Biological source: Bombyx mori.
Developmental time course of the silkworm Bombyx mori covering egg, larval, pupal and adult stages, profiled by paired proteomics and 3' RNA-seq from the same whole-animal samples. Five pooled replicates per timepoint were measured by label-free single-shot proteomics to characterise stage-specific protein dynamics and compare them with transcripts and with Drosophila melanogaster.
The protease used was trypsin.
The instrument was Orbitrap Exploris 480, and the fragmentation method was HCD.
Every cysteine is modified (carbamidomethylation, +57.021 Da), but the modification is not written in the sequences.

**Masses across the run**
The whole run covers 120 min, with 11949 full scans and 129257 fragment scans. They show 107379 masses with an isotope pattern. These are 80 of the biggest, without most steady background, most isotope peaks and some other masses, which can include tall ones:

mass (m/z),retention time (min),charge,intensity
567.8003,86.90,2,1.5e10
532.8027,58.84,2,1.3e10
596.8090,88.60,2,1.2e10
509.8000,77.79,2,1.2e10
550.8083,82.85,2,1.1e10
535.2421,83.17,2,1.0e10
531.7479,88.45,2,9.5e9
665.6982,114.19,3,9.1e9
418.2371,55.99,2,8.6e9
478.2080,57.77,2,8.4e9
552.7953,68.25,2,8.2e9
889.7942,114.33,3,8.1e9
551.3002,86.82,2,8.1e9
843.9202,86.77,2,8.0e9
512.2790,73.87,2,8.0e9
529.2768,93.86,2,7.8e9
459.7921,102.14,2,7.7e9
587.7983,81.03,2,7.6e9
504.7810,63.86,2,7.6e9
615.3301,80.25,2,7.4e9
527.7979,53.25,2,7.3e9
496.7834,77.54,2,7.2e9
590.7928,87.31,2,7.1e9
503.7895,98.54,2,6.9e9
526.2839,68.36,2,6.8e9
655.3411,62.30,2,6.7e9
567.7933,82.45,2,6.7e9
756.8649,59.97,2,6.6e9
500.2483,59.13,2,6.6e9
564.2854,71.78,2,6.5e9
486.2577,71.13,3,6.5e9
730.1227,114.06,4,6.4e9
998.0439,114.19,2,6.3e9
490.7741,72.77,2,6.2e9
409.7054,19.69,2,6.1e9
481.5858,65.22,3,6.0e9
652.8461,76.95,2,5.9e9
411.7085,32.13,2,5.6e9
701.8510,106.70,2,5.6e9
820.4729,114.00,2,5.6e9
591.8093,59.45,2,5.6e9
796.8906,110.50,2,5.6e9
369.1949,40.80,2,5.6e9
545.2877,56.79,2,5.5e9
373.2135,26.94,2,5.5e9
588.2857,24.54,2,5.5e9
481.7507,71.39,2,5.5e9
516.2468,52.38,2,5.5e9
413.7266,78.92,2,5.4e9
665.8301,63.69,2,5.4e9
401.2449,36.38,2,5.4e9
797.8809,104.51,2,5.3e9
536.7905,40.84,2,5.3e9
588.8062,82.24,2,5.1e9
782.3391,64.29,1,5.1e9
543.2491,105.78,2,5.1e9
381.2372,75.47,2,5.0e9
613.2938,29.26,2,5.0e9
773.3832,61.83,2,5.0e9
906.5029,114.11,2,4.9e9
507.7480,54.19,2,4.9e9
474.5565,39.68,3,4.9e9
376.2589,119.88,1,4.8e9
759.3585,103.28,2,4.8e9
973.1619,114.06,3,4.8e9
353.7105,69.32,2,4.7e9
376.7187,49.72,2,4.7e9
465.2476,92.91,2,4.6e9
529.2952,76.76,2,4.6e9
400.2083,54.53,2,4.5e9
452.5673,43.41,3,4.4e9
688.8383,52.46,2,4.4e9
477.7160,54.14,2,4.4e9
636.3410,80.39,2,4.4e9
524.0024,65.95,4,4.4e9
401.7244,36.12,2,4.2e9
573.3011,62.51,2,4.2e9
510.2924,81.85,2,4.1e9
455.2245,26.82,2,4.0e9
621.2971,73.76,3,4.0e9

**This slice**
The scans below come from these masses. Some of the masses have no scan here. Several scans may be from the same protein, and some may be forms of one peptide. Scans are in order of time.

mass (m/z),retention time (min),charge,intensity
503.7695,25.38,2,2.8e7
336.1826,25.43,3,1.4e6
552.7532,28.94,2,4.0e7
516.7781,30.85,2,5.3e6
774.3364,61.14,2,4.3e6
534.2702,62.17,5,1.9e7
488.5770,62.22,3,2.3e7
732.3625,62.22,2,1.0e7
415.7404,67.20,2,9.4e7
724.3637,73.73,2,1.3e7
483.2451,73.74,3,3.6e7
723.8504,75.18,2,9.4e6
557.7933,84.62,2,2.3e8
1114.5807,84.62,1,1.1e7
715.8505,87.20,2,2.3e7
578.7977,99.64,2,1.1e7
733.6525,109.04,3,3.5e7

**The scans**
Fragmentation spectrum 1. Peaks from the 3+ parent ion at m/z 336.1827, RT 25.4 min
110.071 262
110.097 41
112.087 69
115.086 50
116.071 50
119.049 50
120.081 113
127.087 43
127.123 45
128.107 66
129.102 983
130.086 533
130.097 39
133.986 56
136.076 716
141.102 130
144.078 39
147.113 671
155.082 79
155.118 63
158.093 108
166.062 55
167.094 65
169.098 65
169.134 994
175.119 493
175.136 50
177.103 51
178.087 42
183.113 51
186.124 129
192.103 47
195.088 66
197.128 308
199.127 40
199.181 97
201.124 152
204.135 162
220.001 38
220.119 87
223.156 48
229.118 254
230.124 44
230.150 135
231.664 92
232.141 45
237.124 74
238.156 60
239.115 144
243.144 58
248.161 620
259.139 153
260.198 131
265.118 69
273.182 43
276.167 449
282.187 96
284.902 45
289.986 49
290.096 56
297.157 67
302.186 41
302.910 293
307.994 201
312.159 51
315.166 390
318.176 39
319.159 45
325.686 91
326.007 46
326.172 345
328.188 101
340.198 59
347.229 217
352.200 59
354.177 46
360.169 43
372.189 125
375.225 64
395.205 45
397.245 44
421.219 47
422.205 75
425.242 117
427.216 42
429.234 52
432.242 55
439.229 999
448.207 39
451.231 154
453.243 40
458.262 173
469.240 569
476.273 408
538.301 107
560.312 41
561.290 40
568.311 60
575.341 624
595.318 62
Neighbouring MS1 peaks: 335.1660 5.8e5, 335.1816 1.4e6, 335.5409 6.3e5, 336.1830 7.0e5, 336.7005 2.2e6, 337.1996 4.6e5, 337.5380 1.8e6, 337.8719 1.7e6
What each peak is:
175.119,y1
276.167,y2
439.229,y3
220.119,y3++
538.301,y4
595.318,y5
186.124,b2
315.166,b3
469.240,b5
568.311,b6
158.093,y1-NH3
259.139,y2-NH3
421.219,y3-H2O
422.205,y3-NH3
169.098,b2-NH3
297.157,b3-H2O
451.231,b5-H2O
112.087,imm. R-NH3
136.076,imm. Y
Best candidate: KGEPGVYTR
Confidence in the match: 99%
From: Serine protease nudel (692672, A0A8R2C6P3)

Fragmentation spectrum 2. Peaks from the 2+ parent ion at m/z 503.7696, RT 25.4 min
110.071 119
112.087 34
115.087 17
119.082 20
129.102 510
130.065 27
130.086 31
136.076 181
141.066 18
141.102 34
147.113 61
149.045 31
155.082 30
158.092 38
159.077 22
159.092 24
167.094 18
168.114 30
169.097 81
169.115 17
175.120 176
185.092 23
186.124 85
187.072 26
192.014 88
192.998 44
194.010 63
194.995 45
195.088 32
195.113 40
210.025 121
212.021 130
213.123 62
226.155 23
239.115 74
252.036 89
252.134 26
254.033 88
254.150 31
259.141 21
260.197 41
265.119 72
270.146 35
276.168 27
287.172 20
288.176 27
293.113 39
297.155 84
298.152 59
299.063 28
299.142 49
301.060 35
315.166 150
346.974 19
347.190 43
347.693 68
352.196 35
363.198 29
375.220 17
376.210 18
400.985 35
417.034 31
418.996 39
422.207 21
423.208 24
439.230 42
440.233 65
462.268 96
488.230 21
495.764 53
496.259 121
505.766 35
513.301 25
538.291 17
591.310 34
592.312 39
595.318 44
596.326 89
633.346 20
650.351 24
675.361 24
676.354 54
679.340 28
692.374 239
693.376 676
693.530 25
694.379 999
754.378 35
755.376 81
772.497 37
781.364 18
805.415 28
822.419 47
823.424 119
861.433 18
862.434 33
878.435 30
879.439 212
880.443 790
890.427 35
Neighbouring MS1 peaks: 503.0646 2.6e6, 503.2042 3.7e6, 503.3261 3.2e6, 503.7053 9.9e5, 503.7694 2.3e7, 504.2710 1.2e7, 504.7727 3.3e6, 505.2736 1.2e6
Same neutral mass as scan 1, at another charge and at about the same time. Shared peaks include that scan's b2, b3, y1, y2, y3, y4 and y5.
What each peak is:
175.120,y1
276.168,y2
439.230,y3
538.291,y4
595.318,y5
692.374,y6
878.435,y8
186.124,b2
315.166,b3
158.092,y1-NH3
259.141,y2-NH3
422.207,y3-NH3
168.114,b2-H2O
169.097,b2-NH3
297.155,b3-H2O
287.172,a3
112.087,imm. R-NH3
136.076,imm. Y
Best candidate: KGEPGVYTR
Confidence in the match: 99%
From: Serine protease nudel (692672, A0A8R2C6P3)

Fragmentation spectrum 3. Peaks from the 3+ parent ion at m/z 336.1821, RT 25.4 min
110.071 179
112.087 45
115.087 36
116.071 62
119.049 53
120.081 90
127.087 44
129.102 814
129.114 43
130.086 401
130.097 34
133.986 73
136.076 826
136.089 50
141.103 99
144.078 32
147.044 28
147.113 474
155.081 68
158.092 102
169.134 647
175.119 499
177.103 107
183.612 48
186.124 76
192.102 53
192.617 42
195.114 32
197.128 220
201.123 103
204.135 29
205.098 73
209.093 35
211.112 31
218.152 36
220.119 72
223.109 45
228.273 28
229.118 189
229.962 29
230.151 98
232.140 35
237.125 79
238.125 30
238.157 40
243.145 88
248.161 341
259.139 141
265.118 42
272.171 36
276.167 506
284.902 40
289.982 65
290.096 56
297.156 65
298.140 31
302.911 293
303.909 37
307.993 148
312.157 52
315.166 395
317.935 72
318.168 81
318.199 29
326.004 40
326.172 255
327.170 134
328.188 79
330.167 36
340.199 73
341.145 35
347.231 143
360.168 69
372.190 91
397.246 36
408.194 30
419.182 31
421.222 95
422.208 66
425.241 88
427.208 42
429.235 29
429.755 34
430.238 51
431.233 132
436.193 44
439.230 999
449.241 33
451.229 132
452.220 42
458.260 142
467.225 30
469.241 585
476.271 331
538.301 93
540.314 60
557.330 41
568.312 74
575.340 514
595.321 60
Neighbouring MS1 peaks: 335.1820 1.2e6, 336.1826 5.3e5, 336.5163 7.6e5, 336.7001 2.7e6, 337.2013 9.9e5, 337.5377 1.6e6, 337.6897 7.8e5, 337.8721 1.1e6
The same neutral mass as scan 2, in a different charge state and at about the same time. Recurring here: that scan's b2, b3, y1, y2, y3, y4 and y5.
What each peak is:
175.119,y1
276.167,y2
439.230,y3
220.119,y3++
538.301,y4
595.321,y5
186.124,b2
315.166,b3
469.241,b5
568.312,b6
158.092,y1-NH3
259.139,y2-NH3
421.222,y3-H2O
422.208,y3-NH3
211.112,y3-H2O++
297.156,b3-H2O
298.140,b3-NH3
451.229,b5-H2O
540.314,a6
341.145,internal GEPG
112.087,imm. R-NH3
129.114,imm. R
136.076,imm. Y
Best candidate: KGEPGVYTR
Confidence in the match: 99%
From: Serine protease nudel (692672, A0A8R2C6P3)

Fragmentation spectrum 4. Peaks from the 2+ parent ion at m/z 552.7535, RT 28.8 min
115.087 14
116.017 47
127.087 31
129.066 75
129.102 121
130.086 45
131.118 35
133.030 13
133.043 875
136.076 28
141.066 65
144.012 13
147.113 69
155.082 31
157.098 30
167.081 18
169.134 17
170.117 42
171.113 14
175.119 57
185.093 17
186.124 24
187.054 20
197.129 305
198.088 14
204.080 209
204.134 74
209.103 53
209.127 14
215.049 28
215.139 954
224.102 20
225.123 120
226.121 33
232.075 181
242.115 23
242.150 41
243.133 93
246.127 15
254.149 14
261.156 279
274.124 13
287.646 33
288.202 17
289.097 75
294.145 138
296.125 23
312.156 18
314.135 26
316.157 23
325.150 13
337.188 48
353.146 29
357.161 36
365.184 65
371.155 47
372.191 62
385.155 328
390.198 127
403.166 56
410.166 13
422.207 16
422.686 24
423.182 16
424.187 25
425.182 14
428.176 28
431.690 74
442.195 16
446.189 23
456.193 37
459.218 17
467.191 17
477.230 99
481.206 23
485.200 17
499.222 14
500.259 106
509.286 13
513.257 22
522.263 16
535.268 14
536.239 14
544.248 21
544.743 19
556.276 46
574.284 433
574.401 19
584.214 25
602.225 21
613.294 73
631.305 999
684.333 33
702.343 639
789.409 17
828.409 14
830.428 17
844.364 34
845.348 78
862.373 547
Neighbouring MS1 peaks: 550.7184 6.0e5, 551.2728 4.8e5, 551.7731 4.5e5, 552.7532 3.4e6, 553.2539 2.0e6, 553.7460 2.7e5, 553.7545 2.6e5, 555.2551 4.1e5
What each peak is:
147.113,y1
204.134,y2
261.156,y3
390.198,y4
477.230,y5
574.284,y6
287.646,y6++
631.305,y7
316.157,y7++
702.343,y8
862.373,y9
431.690,y9++
243.133,b2
403.166,b3
129.102,y1-H2O
130.086,y1-NH3
186.124,y2-H2O
372.191,y4-H2O
459.218,y5-H2O
556.276,y6-H2O
613.294,y7-H2O
684.333,y8-H2O
845.348,y9-NH3
422.686,y9-H2O++
423.182,y9-NH3++
225.123,b2-H2O
385.155,b3-H2O
456.193,b4-H2O
215.139,a2
127.087,internal GP-CO
129.066,internal AG
155.082,internal GP
157.098,internal PS-CO
167.081,internal PS-H2O
185.093,internal PS
204.080,internal CA-CO
224.102,internal GPS-H2O
232.075,internal CA
242.115,internal GPS
246.127,internal IC-CO
274.124,internal IC
289.097,internal CAG
296.125,internal PSE-H2O
314.135,internal PSE
371.155,internal GPSE
428.176,internal PSEGG
133.043,imm. C(cam)
Best candidate: EICAGPSEGGK
Confidence in the match: 99%
From: Serine protease nudel (692672, A0A8R2C6P3)

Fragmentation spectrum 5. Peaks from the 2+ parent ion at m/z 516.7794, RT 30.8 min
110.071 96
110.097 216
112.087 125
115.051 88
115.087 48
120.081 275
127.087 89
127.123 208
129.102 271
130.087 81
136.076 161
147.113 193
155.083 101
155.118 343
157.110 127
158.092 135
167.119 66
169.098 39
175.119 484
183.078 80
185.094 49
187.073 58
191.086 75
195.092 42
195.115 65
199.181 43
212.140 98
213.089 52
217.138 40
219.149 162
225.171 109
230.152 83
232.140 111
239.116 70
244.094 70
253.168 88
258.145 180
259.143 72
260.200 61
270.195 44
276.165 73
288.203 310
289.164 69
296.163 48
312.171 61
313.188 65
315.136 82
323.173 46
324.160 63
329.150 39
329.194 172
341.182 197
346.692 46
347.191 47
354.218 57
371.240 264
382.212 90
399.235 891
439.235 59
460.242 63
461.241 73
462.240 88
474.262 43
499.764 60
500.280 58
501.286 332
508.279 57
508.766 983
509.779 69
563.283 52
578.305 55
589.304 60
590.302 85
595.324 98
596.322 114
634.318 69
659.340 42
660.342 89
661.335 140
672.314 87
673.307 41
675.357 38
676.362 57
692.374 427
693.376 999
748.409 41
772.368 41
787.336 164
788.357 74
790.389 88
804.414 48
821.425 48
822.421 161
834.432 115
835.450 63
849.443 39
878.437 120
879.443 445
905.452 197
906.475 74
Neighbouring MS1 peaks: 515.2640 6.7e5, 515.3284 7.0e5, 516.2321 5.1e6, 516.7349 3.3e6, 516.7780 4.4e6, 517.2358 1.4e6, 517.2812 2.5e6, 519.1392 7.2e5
Compared with scan 1, the neutral mass is about 26.02 Da heavier. The peaks in common include scan 1's y1, y2, y3 and y5. Shifted by that mass: that scan's b2 to 212.140, b3 to 341.182.
What each peak is:
175.119,y1
276.165,y2
439.235,y3
595.324,y5
692.374,y6
346.692,y6++
878.437,y8
155.118,b1
212.140,b2
341.182,b3
157.110,y1-H2O
158.092,y1-NH3
259.143,y2-NH3
195.115,b2-NH3
323.173,b3-H2O
127.123,a1
313.188,a3
112.087,imm. R-NH3
136.076,imm. Y
Best candidate: [+26.0157]-KGEPGVYTR
Confidence in the match: 90%
From: Serine protease nudel (692672, A0A8R2C6P3)

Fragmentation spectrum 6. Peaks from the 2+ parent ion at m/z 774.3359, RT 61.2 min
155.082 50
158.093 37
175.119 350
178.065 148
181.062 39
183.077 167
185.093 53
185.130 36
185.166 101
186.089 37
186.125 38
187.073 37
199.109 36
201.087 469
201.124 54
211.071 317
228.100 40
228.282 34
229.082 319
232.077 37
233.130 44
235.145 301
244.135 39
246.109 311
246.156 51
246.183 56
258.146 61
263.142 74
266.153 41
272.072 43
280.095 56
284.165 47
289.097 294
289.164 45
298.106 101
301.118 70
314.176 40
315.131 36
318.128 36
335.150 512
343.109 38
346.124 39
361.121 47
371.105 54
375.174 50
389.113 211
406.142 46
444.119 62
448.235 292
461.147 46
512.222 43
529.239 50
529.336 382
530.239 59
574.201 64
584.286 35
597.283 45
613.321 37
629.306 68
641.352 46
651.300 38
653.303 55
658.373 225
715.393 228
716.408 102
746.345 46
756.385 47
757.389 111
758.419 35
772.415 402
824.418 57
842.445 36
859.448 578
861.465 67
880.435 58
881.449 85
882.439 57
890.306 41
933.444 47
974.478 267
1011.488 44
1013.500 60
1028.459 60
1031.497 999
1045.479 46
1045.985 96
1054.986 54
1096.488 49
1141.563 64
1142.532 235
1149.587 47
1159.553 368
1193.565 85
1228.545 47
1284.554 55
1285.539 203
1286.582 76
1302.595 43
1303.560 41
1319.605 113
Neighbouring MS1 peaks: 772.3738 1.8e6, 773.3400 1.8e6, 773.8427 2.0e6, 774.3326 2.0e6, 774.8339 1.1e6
What each peak is:
175.119,y1
335.150,y2
448.235,y3
658.373,y5
715.393,y6
772.415,y7
859.448,y8
974.478,y9
1031.497,y10
1159.553,y11
229.082,b2
389.113,b3
890.306,b9
158.093,y1-NH3
318.128,y2-NH3
641.352,y5-NH3
1142.532,y11-NH3
211.071,b2-H2O
371.105,b3-H2O
201.087,a2
361.121,a3
155.082,internal GP
186.089,internal QG
232.077,internal AC
289.097,internal CQ
461.147,internal CQGD
Best candidate: [+42.0106]-DACQGDSGGPLLCR
Confidence in the match: 80%
Alternative assignments: something else, 20%
From: Serine protease nudel (692672, A0A8R2C6P3), if the peptide is right

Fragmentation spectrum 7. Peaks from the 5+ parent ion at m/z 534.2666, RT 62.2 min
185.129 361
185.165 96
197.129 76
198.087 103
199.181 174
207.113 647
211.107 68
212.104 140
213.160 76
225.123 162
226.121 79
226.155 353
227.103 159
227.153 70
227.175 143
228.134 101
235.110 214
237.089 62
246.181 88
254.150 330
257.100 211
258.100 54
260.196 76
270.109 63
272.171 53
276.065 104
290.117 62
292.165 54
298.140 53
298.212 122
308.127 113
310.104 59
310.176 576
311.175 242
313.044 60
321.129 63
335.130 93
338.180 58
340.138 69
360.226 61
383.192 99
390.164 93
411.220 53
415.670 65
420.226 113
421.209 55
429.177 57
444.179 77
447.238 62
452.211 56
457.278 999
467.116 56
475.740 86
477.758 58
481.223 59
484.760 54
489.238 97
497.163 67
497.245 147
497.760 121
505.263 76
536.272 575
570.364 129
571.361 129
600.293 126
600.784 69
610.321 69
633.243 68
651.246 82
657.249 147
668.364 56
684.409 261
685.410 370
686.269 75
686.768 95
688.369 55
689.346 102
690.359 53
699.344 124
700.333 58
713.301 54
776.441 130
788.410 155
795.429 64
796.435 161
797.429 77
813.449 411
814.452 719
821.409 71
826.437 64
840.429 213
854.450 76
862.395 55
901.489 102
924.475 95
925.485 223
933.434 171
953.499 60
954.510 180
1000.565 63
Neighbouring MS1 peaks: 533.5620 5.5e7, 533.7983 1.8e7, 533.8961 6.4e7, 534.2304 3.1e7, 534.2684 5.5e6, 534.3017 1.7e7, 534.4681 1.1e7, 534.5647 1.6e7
What each peak is:
310.176,y2
447.238,y3
689.346,y5
788.410,y6
901.489,y7
1000.565,y8
235.110,b2
292.165,y2-H2O
207.113,a2
Best candidate: FSFSPQEQNHQVTHVIVNQHYK
Confidence in the match: 90%
From: Serine protease nudel (692672, A0A8R2C6P3)

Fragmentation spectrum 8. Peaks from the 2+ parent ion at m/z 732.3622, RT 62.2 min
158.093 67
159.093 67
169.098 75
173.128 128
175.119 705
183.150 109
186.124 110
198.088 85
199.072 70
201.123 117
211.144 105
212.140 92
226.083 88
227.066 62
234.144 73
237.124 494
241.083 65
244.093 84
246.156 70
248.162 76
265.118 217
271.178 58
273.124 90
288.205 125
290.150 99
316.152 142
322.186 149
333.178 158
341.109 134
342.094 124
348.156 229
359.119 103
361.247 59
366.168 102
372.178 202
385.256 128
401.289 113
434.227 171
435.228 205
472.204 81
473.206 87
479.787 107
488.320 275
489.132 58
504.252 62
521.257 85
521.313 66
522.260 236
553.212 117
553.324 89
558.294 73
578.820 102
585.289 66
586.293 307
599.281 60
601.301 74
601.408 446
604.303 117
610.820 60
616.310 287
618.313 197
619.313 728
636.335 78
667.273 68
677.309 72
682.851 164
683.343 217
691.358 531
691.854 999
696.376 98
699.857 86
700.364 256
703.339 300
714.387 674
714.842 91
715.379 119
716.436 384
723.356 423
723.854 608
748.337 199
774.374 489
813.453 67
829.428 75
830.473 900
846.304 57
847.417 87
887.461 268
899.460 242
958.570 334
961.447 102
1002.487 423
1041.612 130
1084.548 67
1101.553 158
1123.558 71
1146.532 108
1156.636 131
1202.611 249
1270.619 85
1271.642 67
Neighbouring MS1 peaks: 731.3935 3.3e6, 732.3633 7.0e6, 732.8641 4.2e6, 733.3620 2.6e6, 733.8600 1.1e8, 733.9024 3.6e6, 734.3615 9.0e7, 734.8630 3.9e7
What each peak is:
175.119,y1
288.205,y2
401.289,y3
488.320,y4
601.408,y5
716.436,y6
830.473,y7
958.570,y8
479.787,y8++
610.820,y10++
244.093,b2
359.119,b3
158.093,y1-NH3
271.178,y2-NH3
813.453,y7-NH3
1041.612,y9-CH4SO
1156.636,y10-CH4SO
1202.611,y10-H2O
578.820,y10-CH4SO++
226.083,b2-H2O
227.066,b2-NH3
341.109,b3-H2O
342.094,b3-NH3
489.132,b4-NH3
846.304,b7-NH3
700.364,parent-CH4SO++
723.356,parent-H2O++
723.854,parent-NH3++
316.152,internal DLS
Best candidate: QDDM[+15.9949]KNDLSLLR
Confidence in the match: 99%
From: Serine protease nudel (692672, A0A8R2C6P3)

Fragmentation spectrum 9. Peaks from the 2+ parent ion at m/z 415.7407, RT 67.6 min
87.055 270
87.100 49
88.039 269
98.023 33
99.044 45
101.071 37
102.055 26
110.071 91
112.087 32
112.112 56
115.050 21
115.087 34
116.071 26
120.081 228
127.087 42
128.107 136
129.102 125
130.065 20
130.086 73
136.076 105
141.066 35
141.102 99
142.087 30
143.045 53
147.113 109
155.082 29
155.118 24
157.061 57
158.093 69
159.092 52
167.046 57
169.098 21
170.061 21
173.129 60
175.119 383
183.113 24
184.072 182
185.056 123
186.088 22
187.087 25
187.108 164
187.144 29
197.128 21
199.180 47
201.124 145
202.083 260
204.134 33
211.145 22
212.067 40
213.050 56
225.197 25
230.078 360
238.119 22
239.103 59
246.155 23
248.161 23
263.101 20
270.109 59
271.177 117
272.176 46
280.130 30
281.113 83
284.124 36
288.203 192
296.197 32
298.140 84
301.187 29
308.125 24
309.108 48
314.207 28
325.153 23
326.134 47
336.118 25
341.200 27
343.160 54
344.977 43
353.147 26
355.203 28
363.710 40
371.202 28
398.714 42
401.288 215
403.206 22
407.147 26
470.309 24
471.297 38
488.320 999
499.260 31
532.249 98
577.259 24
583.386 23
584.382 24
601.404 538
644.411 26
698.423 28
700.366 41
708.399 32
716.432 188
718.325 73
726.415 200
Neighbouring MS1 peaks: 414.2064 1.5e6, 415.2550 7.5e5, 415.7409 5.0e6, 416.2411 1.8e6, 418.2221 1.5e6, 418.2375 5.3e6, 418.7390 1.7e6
Relative to scan 8, this peptide measures about 633.24 Da lighter. Recurring here: that scan's y1, y2, y3, y4, y5 and y6.
What each peak is:
175.119,y1
288.203,y2
401.288,y3
488.320,y4
601.404,y5
716.432,y6
230.078,b2
343.160,b3
158.093,y1-NH3
271.177,y2-NH3
470.309,y4-H2O
471.297,y4-NH3
584.382,y5-NH3
698.423,y6-H2O
212.067,b2-H2O
213.050,b2-NH3
325.153,b3-H2O
326.134,b3-NH3
87.055,a1
202.083,a2
173.129,internal LS-CO
183.113,internal LS-H2O
201.124,internal LS
296.197,internal LSL-H2O
314.207,internal LSL
88.039,imm. D
112.087,imm. R-NH3
Best candidate: NDLSLLR
Confidence in the match: 98%
From: Serine protease nudel (692672, A0A8R2C6P3)

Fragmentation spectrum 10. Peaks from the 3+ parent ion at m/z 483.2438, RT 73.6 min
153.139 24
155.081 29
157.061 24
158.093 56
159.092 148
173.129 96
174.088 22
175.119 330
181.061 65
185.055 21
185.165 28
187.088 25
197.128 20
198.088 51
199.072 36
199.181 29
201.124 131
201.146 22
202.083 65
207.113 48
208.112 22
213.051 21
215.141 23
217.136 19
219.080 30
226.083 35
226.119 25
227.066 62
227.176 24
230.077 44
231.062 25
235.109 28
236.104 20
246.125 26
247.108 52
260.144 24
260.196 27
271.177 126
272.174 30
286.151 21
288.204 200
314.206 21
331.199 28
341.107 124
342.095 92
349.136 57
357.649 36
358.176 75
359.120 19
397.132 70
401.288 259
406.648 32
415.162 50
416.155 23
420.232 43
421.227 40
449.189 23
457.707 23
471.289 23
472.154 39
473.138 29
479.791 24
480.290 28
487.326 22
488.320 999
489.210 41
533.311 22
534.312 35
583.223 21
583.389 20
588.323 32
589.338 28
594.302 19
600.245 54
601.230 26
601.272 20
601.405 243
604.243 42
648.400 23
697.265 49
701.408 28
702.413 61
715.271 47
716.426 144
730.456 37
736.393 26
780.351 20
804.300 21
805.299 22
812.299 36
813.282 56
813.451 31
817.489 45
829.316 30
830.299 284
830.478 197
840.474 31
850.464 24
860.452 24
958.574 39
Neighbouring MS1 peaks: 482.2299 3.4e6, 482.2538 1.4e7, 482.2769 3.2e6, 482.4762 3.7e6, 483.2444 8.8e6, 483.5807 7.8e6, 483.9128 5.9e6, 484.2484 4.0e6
Relative to scan 8, the neutral mass is about 16.00 Da lighter. Shared peaks include that scan's y2, y3, y4, y5, y6, y7, y8 and y8++.
What each peak is:
175.119,y1
288.204,y2
401.288,y3
201.146,y3++
488.320,y4
601.405,y5
716.426,y6
830.478,y7
958.574,y8
479.791,y8++
359.120,b3
158.093,y1-NH3
271.177,y2-NH3
471.289,y4-NH3
583.389,y5-H2O
813.451,y7-NH3
226.083,b2-H2O
227.066,b2-NH3
341.107,b3-H2O
342.095,b3-NH3
472.154,b4-H2O
473.138,b4-NH3
600.245,b5-H2O
601.230,b5-NH3
715.271,b6-NH3
357.649,b6-H2O++
829.316,b7-H2O
830.299,b7-NH3
415.162,b7-H2O++
173.129,internal LS-CO
199.181,internal LL-CO
201.124,internal LS
202.083,internal ND-CO
227.176,internal LL
230.077,internal ND
231.062,internal DD
260.144,internal MK
314.206,internal LSL
358.176,internal KND
480.290,y8++ isotope
Best candidate: QDDMKNDLSLLR
Confidence in the match: 99%
From: Serine protease nudel (692672, A0A8R2C6P3)

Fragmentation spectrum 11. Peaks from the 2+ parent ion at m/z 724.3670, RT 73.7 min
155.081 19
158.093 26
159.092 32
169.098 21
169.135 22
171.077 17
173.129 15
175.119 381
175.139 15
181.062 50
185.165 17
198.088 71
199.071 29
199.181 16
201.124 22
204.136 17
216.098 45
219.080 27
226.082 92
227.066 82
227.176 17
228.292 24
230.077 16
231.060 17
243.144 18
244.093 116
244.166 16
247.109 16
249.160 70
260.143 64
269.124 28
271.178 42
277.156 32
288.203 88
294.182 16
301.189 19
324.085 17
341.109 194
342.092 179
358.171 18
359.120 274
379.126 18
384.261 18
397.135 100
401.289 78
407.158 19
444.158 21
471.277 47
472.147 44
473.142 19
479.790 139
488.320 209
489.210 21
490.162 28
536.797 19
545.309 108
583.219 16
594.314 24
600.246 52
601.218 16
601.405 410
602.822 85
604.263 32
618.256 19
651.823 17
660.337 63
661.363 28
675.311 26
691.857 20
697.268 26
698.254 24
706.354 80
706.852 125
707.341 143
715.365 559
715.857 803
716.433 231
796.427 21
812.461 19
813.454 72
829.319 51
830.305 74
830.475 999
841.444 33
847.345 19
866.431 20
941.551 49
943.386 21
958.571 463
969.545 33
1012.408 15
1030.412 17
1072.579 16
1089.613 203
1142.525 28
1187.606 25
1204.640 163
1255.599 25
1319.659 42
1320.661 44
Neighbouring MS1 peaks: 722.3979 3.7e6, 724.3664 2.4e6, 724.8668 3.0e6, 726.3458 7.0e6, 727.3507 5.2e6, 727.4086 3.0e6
The same neutral mass as scan 10, in a different charge state and at about the same time. The peaks in common include that scan's y2, y3, y4, y5, y6, y7, y8 and y8++.
What each peak is:
175.119,y1
288.203,y2
401.289,y3
488.320,y4
601.405,y5
716.433,y6
830.475,y7
958.571,y8
479.790,y8++
1089.613,y9
545.309,y9++
1204.640,y10
602.822,y10++
1319.659,y11
660.337,y11++
244.093,b2
359.120,b3
490.162,b4
618.256,b5
158.093,y1-NH3
271.178,y2-NH3
384.261,y3-NH3
812.461,y7-H2O
813.454,y7-NH3
941.551,y8-NH3
471.277,y8-NH3++
1072.579,y9-NH3
536.797,y9-NH3++
1187.606,y10-NH3
594.314,y10-NH3++
651.823,y11-NH3++
226.082,b2-H2O
227.066,b2-NH3
341.109,b3-H2O
342.092,b3-NH3
472.147,b4-H2O
600.246,b5-H2O
829.319,b7-H2O
830.305,b7-NH3
943.386,b8-NH3
1030.412,b9-NH3
1142.525,b10-H2O
1255.599,b11-H2O
216.098,a2
715.365,parent-H2O++
715.857,parent-NH3++
173.129,internal LS-CO
199.181,internal LL-CO
201.124,internal LS
227.176,internal LL
230.077,internal ND
231.060,internal DD
243.144,internal KN
260.143,internal MK
358.171,internal KND
489.210,internal DMKN
1320.661,y11 isotope
Best candidate: QDDMKNDLSLLR
Confidence in the match: 99%
From: Serine protease nudel (692672, A0A8R2C6P3)

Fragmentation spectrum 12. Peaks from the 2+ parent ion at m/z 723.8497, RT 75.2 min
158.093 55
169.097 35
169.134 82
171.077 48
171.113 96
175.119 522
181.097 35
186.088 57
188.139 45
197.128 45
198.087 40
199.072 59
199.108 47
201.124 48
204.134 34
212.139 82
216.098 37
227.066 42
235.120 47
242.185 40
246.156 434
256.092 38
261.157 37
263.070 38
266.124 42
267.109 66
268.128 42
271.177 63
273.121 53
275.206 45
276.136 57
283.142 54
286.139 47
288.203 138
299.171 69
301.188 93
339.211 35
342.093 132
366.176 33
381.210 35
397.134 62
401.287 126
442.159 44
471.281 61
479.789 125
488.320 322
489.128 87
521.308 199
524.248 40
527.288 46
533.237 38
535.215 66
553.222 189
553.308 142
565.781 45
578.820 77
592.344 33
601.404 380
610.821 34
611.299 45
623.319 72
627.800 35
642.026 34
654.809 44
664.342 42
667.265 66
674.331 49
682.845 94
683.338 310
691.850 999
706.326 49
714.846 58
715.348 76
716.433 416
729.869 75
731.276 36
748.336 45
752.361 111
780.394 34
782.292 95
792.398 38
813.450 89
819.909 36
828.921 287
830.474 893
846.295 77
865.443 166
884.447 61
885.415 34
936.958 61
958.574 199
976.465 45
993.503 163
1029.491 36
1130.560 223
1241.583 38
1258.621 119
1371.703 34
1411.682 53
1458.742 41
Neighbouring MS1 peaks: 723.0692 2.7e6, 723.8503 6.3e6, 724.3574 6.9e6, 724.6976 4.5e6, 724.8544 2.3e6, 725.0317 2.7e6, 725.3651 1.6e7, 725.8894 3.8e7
Against scan 8, the neutral mass is about 17.03 Da lighter. The peaks in common include scan 8's y3, y4, y5, y6, y7, y8, y8++ and y10++. Moved by the same mass: that scan's b2 to 227.066, b3 to 342.093.
What each peak is:
175.119,y1
288.203,y2
401.287,y3
488.320,y4
601.404,y5
716.433,y6
830.474,y7
958.574,y8
479.789,y8++
553.308,y9++
610.821,y10++
227.066,b2
342.093,b3
489.128,b4
846.295,b7
158.093,y1-NH3
271.177,y2-NH3
813.450,y7-NH3
521.308,y9-CH4SO++
578.820,y10-CH4SO++
553.222,b5-CH4SO
667.265,b6-CH4SO
782.292,b7-CH4SO
199.072,a2
691.850,parent-CH4SO++
714.846,parent-H2O++
715.348,parent-H2O++ isotope
Best candidate: [-17.0265]-QDDM[+15.9949]KNDLSLLR
Confidence in the match: 99%
From: Serine protease nudel (692672, A0A8R2C6P3)

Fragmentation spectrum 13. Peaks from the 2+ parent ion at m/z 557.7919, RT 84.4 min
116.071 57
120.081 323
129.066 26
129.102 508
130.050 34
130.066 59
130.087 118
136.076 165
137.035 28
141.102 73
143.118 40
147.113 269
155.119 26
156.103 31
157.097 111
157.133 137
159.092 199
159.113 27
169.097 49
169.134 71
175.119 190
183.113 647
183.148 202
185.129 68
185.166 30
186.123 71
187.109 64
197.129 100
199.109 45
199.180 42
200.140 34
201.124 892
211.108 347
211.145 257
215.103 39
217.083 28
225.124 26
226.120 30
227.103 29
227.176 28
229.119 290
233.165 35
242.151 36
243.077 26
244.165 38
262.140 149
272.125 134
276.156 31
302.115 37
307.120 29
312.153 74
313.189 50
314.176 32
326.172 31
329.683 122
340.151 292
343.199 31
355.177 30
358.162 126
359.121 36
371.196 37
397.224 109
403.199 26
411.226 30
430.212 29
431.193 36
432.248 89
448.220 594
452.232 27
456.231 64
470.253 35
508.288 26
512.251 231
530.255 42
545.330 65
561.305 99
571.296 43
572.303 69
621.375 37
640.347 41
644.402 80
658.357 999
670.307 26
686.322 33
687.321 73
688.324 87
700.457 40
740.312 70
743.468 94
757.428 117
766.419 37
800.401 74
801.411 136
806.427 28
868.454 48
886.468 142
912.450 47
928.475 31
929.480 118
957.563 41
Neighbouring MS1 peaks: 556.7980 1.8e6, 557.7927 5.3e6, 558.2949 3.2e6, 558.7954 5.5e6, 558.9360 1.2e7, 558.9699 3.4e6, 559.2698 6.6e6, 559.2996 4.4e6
What each peak is:
147.113,y1
262.140,y2
448.220,y3
561.305,y4
658.357,y5
329.683,y5++
757.428,y6
886.468,y7
229.119,b2
358.162,b3
129.102,y1-H2O
130.087,y1-NH3
430.212,y3-H2O
431.193,y3-NH3
640.347,y5-H2O
868.454,y7-H2O
211.108,b2-H2O
340.151,b3-H2O
201.124,a2
169.134,internal VP-CO
183.148,internal PI-CO
197.129,internal VP
211.145,internal PI
302.115,internal WD
326.172,internal EVP
397.224,internal PIW
512.251,internal PIWD
159.092,imm. W
Best candidate: EVEVPIWDK
Confidence in the match: 99%
From: Serine protease nudel (692672, A0A8R2C6P3)

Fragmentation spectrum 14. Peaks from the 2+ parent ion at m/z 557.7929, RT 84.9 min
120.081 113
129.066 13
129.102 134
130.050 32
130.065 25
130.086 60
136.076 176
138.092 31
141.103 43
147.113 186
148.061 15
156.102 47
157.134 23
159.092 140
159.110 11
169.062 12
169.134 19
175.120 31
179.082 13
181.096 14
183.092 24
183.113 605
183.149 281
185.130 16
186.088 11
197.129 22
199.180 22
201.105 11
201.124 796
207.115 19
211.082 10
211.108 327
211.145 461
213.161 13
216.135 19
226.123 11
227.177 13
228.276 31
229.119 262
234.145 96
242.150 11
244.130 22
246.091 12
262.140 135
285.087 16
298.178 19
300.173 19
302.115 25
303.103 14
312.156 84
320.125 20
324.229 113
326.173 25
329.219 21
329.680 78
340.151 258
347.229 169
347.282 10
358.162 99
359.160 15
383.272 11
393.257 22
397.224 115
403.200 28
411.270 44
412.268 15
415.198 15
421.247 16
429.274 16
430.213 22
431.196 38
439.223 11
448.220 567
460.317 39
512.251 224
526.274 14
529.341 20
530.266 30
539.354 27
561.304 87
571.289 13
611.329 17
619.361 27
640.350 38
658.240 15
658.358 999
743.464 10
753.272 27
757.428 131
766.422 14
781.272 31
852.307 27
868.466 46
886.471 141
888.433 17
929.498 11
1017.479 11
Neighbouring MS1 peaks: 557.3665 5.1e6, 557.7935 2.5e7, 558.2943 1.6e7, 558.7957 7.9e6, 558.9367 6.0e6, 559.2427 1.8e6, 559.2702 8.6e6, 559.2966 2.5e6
Same precursor as scan 13. Recurring here: scan 13's y1, y2, y3, y4, y5, y5++, y6 and y7.
What each peak is:
147.113,y1
262.140,y2
448.220,y3
561.304,y4
658.358,y5
329.680,y5++
757.428,y6
886.471,y7
229.119,b2
358.162,b3
129.102,y1-H2O
130.086,y1-NH3
244.130,y2-H2O
430.213,y3-H2O
431.196,y3-NH3
640.350,y5-H2O
868.466,y7-H2O
211.108,b2-H2O
340.151,b3-H2O
439.223,b4-H2O
201.124,a2
169.134,internal VP-CO
183.149,internal PI-CO
197.129,internal VP
211.145,internal PI
300.173,internal IW
302.115,internal WD
326.173,internal EVP
397.224,internal PIW
415.198,internal IWD
512.251,internal PIWD
159.092,imm. W
Best candidate: EVEVPIWDK
Confidence in the match: 99%
From: Serine protease nudel (692672, A0A8R2C6P3)

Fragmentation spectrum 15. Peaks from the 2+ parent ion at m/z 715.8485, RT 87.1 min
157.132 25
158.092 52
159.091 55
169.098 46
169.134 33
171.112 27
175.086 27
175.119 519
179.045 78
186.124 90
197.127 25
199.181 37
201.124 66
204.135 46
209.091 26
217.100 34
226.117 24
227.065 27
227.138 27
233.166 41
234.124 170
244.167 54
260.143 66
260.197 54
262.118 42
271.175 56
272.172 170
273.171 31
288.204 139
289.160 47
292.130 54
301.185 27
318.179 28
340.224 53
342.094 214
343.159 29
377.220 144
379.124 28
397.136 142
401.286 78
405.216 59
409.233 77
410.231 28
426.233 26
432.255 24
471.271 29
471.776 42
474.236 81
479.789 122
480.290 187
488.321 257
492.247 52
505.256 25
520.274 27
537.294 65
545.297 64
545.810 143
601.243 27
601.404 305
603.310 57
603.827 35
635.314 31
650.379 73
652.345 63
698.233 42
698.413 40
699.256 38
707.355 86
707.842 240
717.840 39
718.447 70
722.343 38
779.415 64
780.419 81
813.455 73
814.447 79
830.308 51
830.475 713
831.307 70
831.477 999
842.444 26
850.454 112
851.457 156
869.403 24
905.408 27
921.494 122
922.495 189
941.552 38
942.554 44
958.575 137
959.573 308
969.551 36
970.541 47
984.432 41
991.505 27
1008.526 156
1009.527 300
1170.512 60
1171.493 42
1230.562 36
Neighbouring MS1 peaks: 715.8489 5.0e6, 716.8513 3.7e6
Compared with scan 12, the neutral mass is about 16.00 Da lighter. Recurring here: that scan's y1, y2, y3, y4, y5, y7, y8 and y8++.
What each peak is:
175.119,y1
288.204,y2
401.286,y3
488.321,y4
601.404,y5
830.475,y7
958.575,y8
479.789,y8++
227.065,b2
342.094,b3
158.092,y1-NH3
271.175,y2-NH3
813.455,y7-NH3
941.552,y8-NH3
471.271,y8-NH3++
942.554,y8-NH3 isotope
Best candidate: [-17.0265]-QDDMKNDLSLLR
Confidence in the match: 99%
From: Serine protease nudel (692672, A0A8R2C6P3)

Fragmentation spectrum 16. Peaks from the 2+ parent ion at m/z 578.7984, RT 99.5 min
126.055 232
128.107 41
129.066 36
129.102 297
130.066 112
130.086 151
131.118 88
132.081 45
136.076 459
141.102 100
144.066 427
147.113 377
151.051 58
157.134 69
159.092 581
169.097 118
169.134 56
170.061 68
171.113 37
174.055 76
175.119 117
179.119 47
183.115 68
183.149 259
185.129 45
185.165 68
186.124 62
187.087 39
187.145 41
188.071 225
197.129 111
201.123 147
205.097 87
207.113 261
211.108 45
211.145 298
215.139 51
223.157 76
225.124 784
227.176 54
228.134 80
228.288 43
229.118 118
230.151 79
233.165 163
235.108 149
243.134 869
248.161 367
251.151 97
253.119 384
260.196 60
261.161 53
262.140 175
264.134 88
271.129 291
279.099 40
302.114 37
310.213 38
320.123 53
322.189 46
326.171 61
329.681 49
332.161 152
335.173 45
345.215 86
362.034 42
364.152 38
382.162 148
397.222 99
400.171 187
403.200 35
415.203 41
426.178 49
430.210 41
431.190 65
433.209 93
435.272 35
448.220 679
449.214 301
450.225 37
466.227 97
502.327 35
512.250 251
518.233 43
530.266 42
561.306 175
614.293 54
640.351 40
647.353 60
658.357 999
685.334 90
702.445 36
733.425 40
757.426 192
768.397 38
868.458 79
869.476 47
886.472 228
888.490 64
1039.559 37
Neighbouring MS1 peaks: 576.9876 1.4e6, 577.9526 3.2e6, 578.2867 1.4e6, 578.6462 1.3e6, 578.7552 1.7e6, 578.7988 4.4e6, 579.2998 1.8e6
Compared with scan 14, the neutral mass is about 42.01 Da heavier. Recurring here: scan 14's y1, y2, y3, y4, y5, y5++, y6 and y7. Shifted by that mass: that scan's b2 to 271.129, b3 to 400.171.
What each peak is:
147.113,y1
262.140,y2
448.220,y3
561.306,y4
658.357,y5
329.681,y5++
757.426,y6
886.472,y7
271.129,b2
400.171,b3
129.102,y1-H2O
130.086,y1-NH3
430.210,y3-H2O
431.190,y3-NH3
640.351,y5-H2O
868.458,y7-H2O
253.119,b2-H2O
382.162,b3-H2O
144.066,a1
243.134,a2
169.134,internal VP-CO
183.149,internal PI-CO
197.129,internal VP
201.123,internal VE-CO
211.108,internal VE-H2O
211.145,internal PI
229.118,internal VE
302.114,internal WD
310.213,internal VPI
326.171,internal EVP
397.222,internal PIW
512.250,internal PIWD
159.092,imm. W
Best candidate: [+42.0106]-EVEVPIWDK
Confidence in the match: 70%
Alternative assignments: something else, 30%
From: Serine protease nudel (692672, A0A8R2C6P3), if the peptide is right

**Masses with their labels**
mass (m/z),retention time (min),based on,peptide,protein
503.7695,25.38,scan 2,KGEPGVYTR,Serine protease nudel (A0A8R2C6P3)
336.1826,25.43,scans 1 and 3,KGEPGVYTR,Serine protease nudel (A0A8R2C6P3)
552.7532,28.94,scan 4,EICAGPSEGGK,Serine protease nudel (A0A8R2C6P3)
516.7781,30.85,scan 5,[+26.0157]-KGEPGVYTR,Serine protease nudel (A0A8R2C6P3)
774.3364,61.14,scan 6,[+42.0106]-DACQGDSGGPLLCR (uncertain),"Serine protease nudel (A0A8R2C6P3), if the peptide is right"
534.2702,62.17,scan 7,FSFSPQEQNHQVTHVIVNQHYK,Serine protease nudel (A0A8R2C6P3)
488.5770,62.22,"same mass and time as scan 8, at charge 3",QDDM[+15.9949]KNDLSLLR,Serine protease nudel (A0A8R2C6P3)
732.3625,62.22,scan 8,QDDM[+15.9949]KNDLSLLR,Serine protease nudel (A0A8R2C6P3)
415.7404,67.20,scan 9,NDLSLLR,Serine protease nudel (A0A8R2C6P3)
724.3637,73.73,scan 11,QDDMKNDLSLLR,Serine protease nudel (A0A8R2C6P3)
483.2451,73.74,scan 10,QDDMKNDLSLLR,Serine protease nudel (A0A8R2C6P3)
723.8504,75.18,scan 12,[-17.0265]-QDDM[+15.9949]KNDLSLLR,Serine protease nudel (A0A8R2C6P3)
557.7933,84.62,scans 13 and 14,EVEVPIWDK,Serine protease nudel (A0A8R2C6P3)
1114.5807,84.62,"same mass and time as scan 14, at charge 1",EVEVPIWDK,Serine protease nudel (A0A8R2C6P3)
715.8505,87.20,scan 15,[-17.0265]-QDDMKNDLSLLR,Serine protease nudel (A0A8R2C6P3)
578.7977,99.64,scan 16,[+42.0106]-EVEVPIWDK (uncertain),"Serine protease nudel (A0A8R2C6P3), if the peptide is right"
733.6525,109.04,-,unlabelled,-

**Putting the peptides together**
- Scans 1, 2, 3, 4, 5, 7, 8, 9, 10, 11, 12, 13, 14 and 15: 6 peptides of Serine protease nudel (692672, A0A8R2C6P3). These scans cover residues 695-728, 784-792, 803-813 and 850-858 of its 2014 residues. Scans 6 and 16 may belong here too.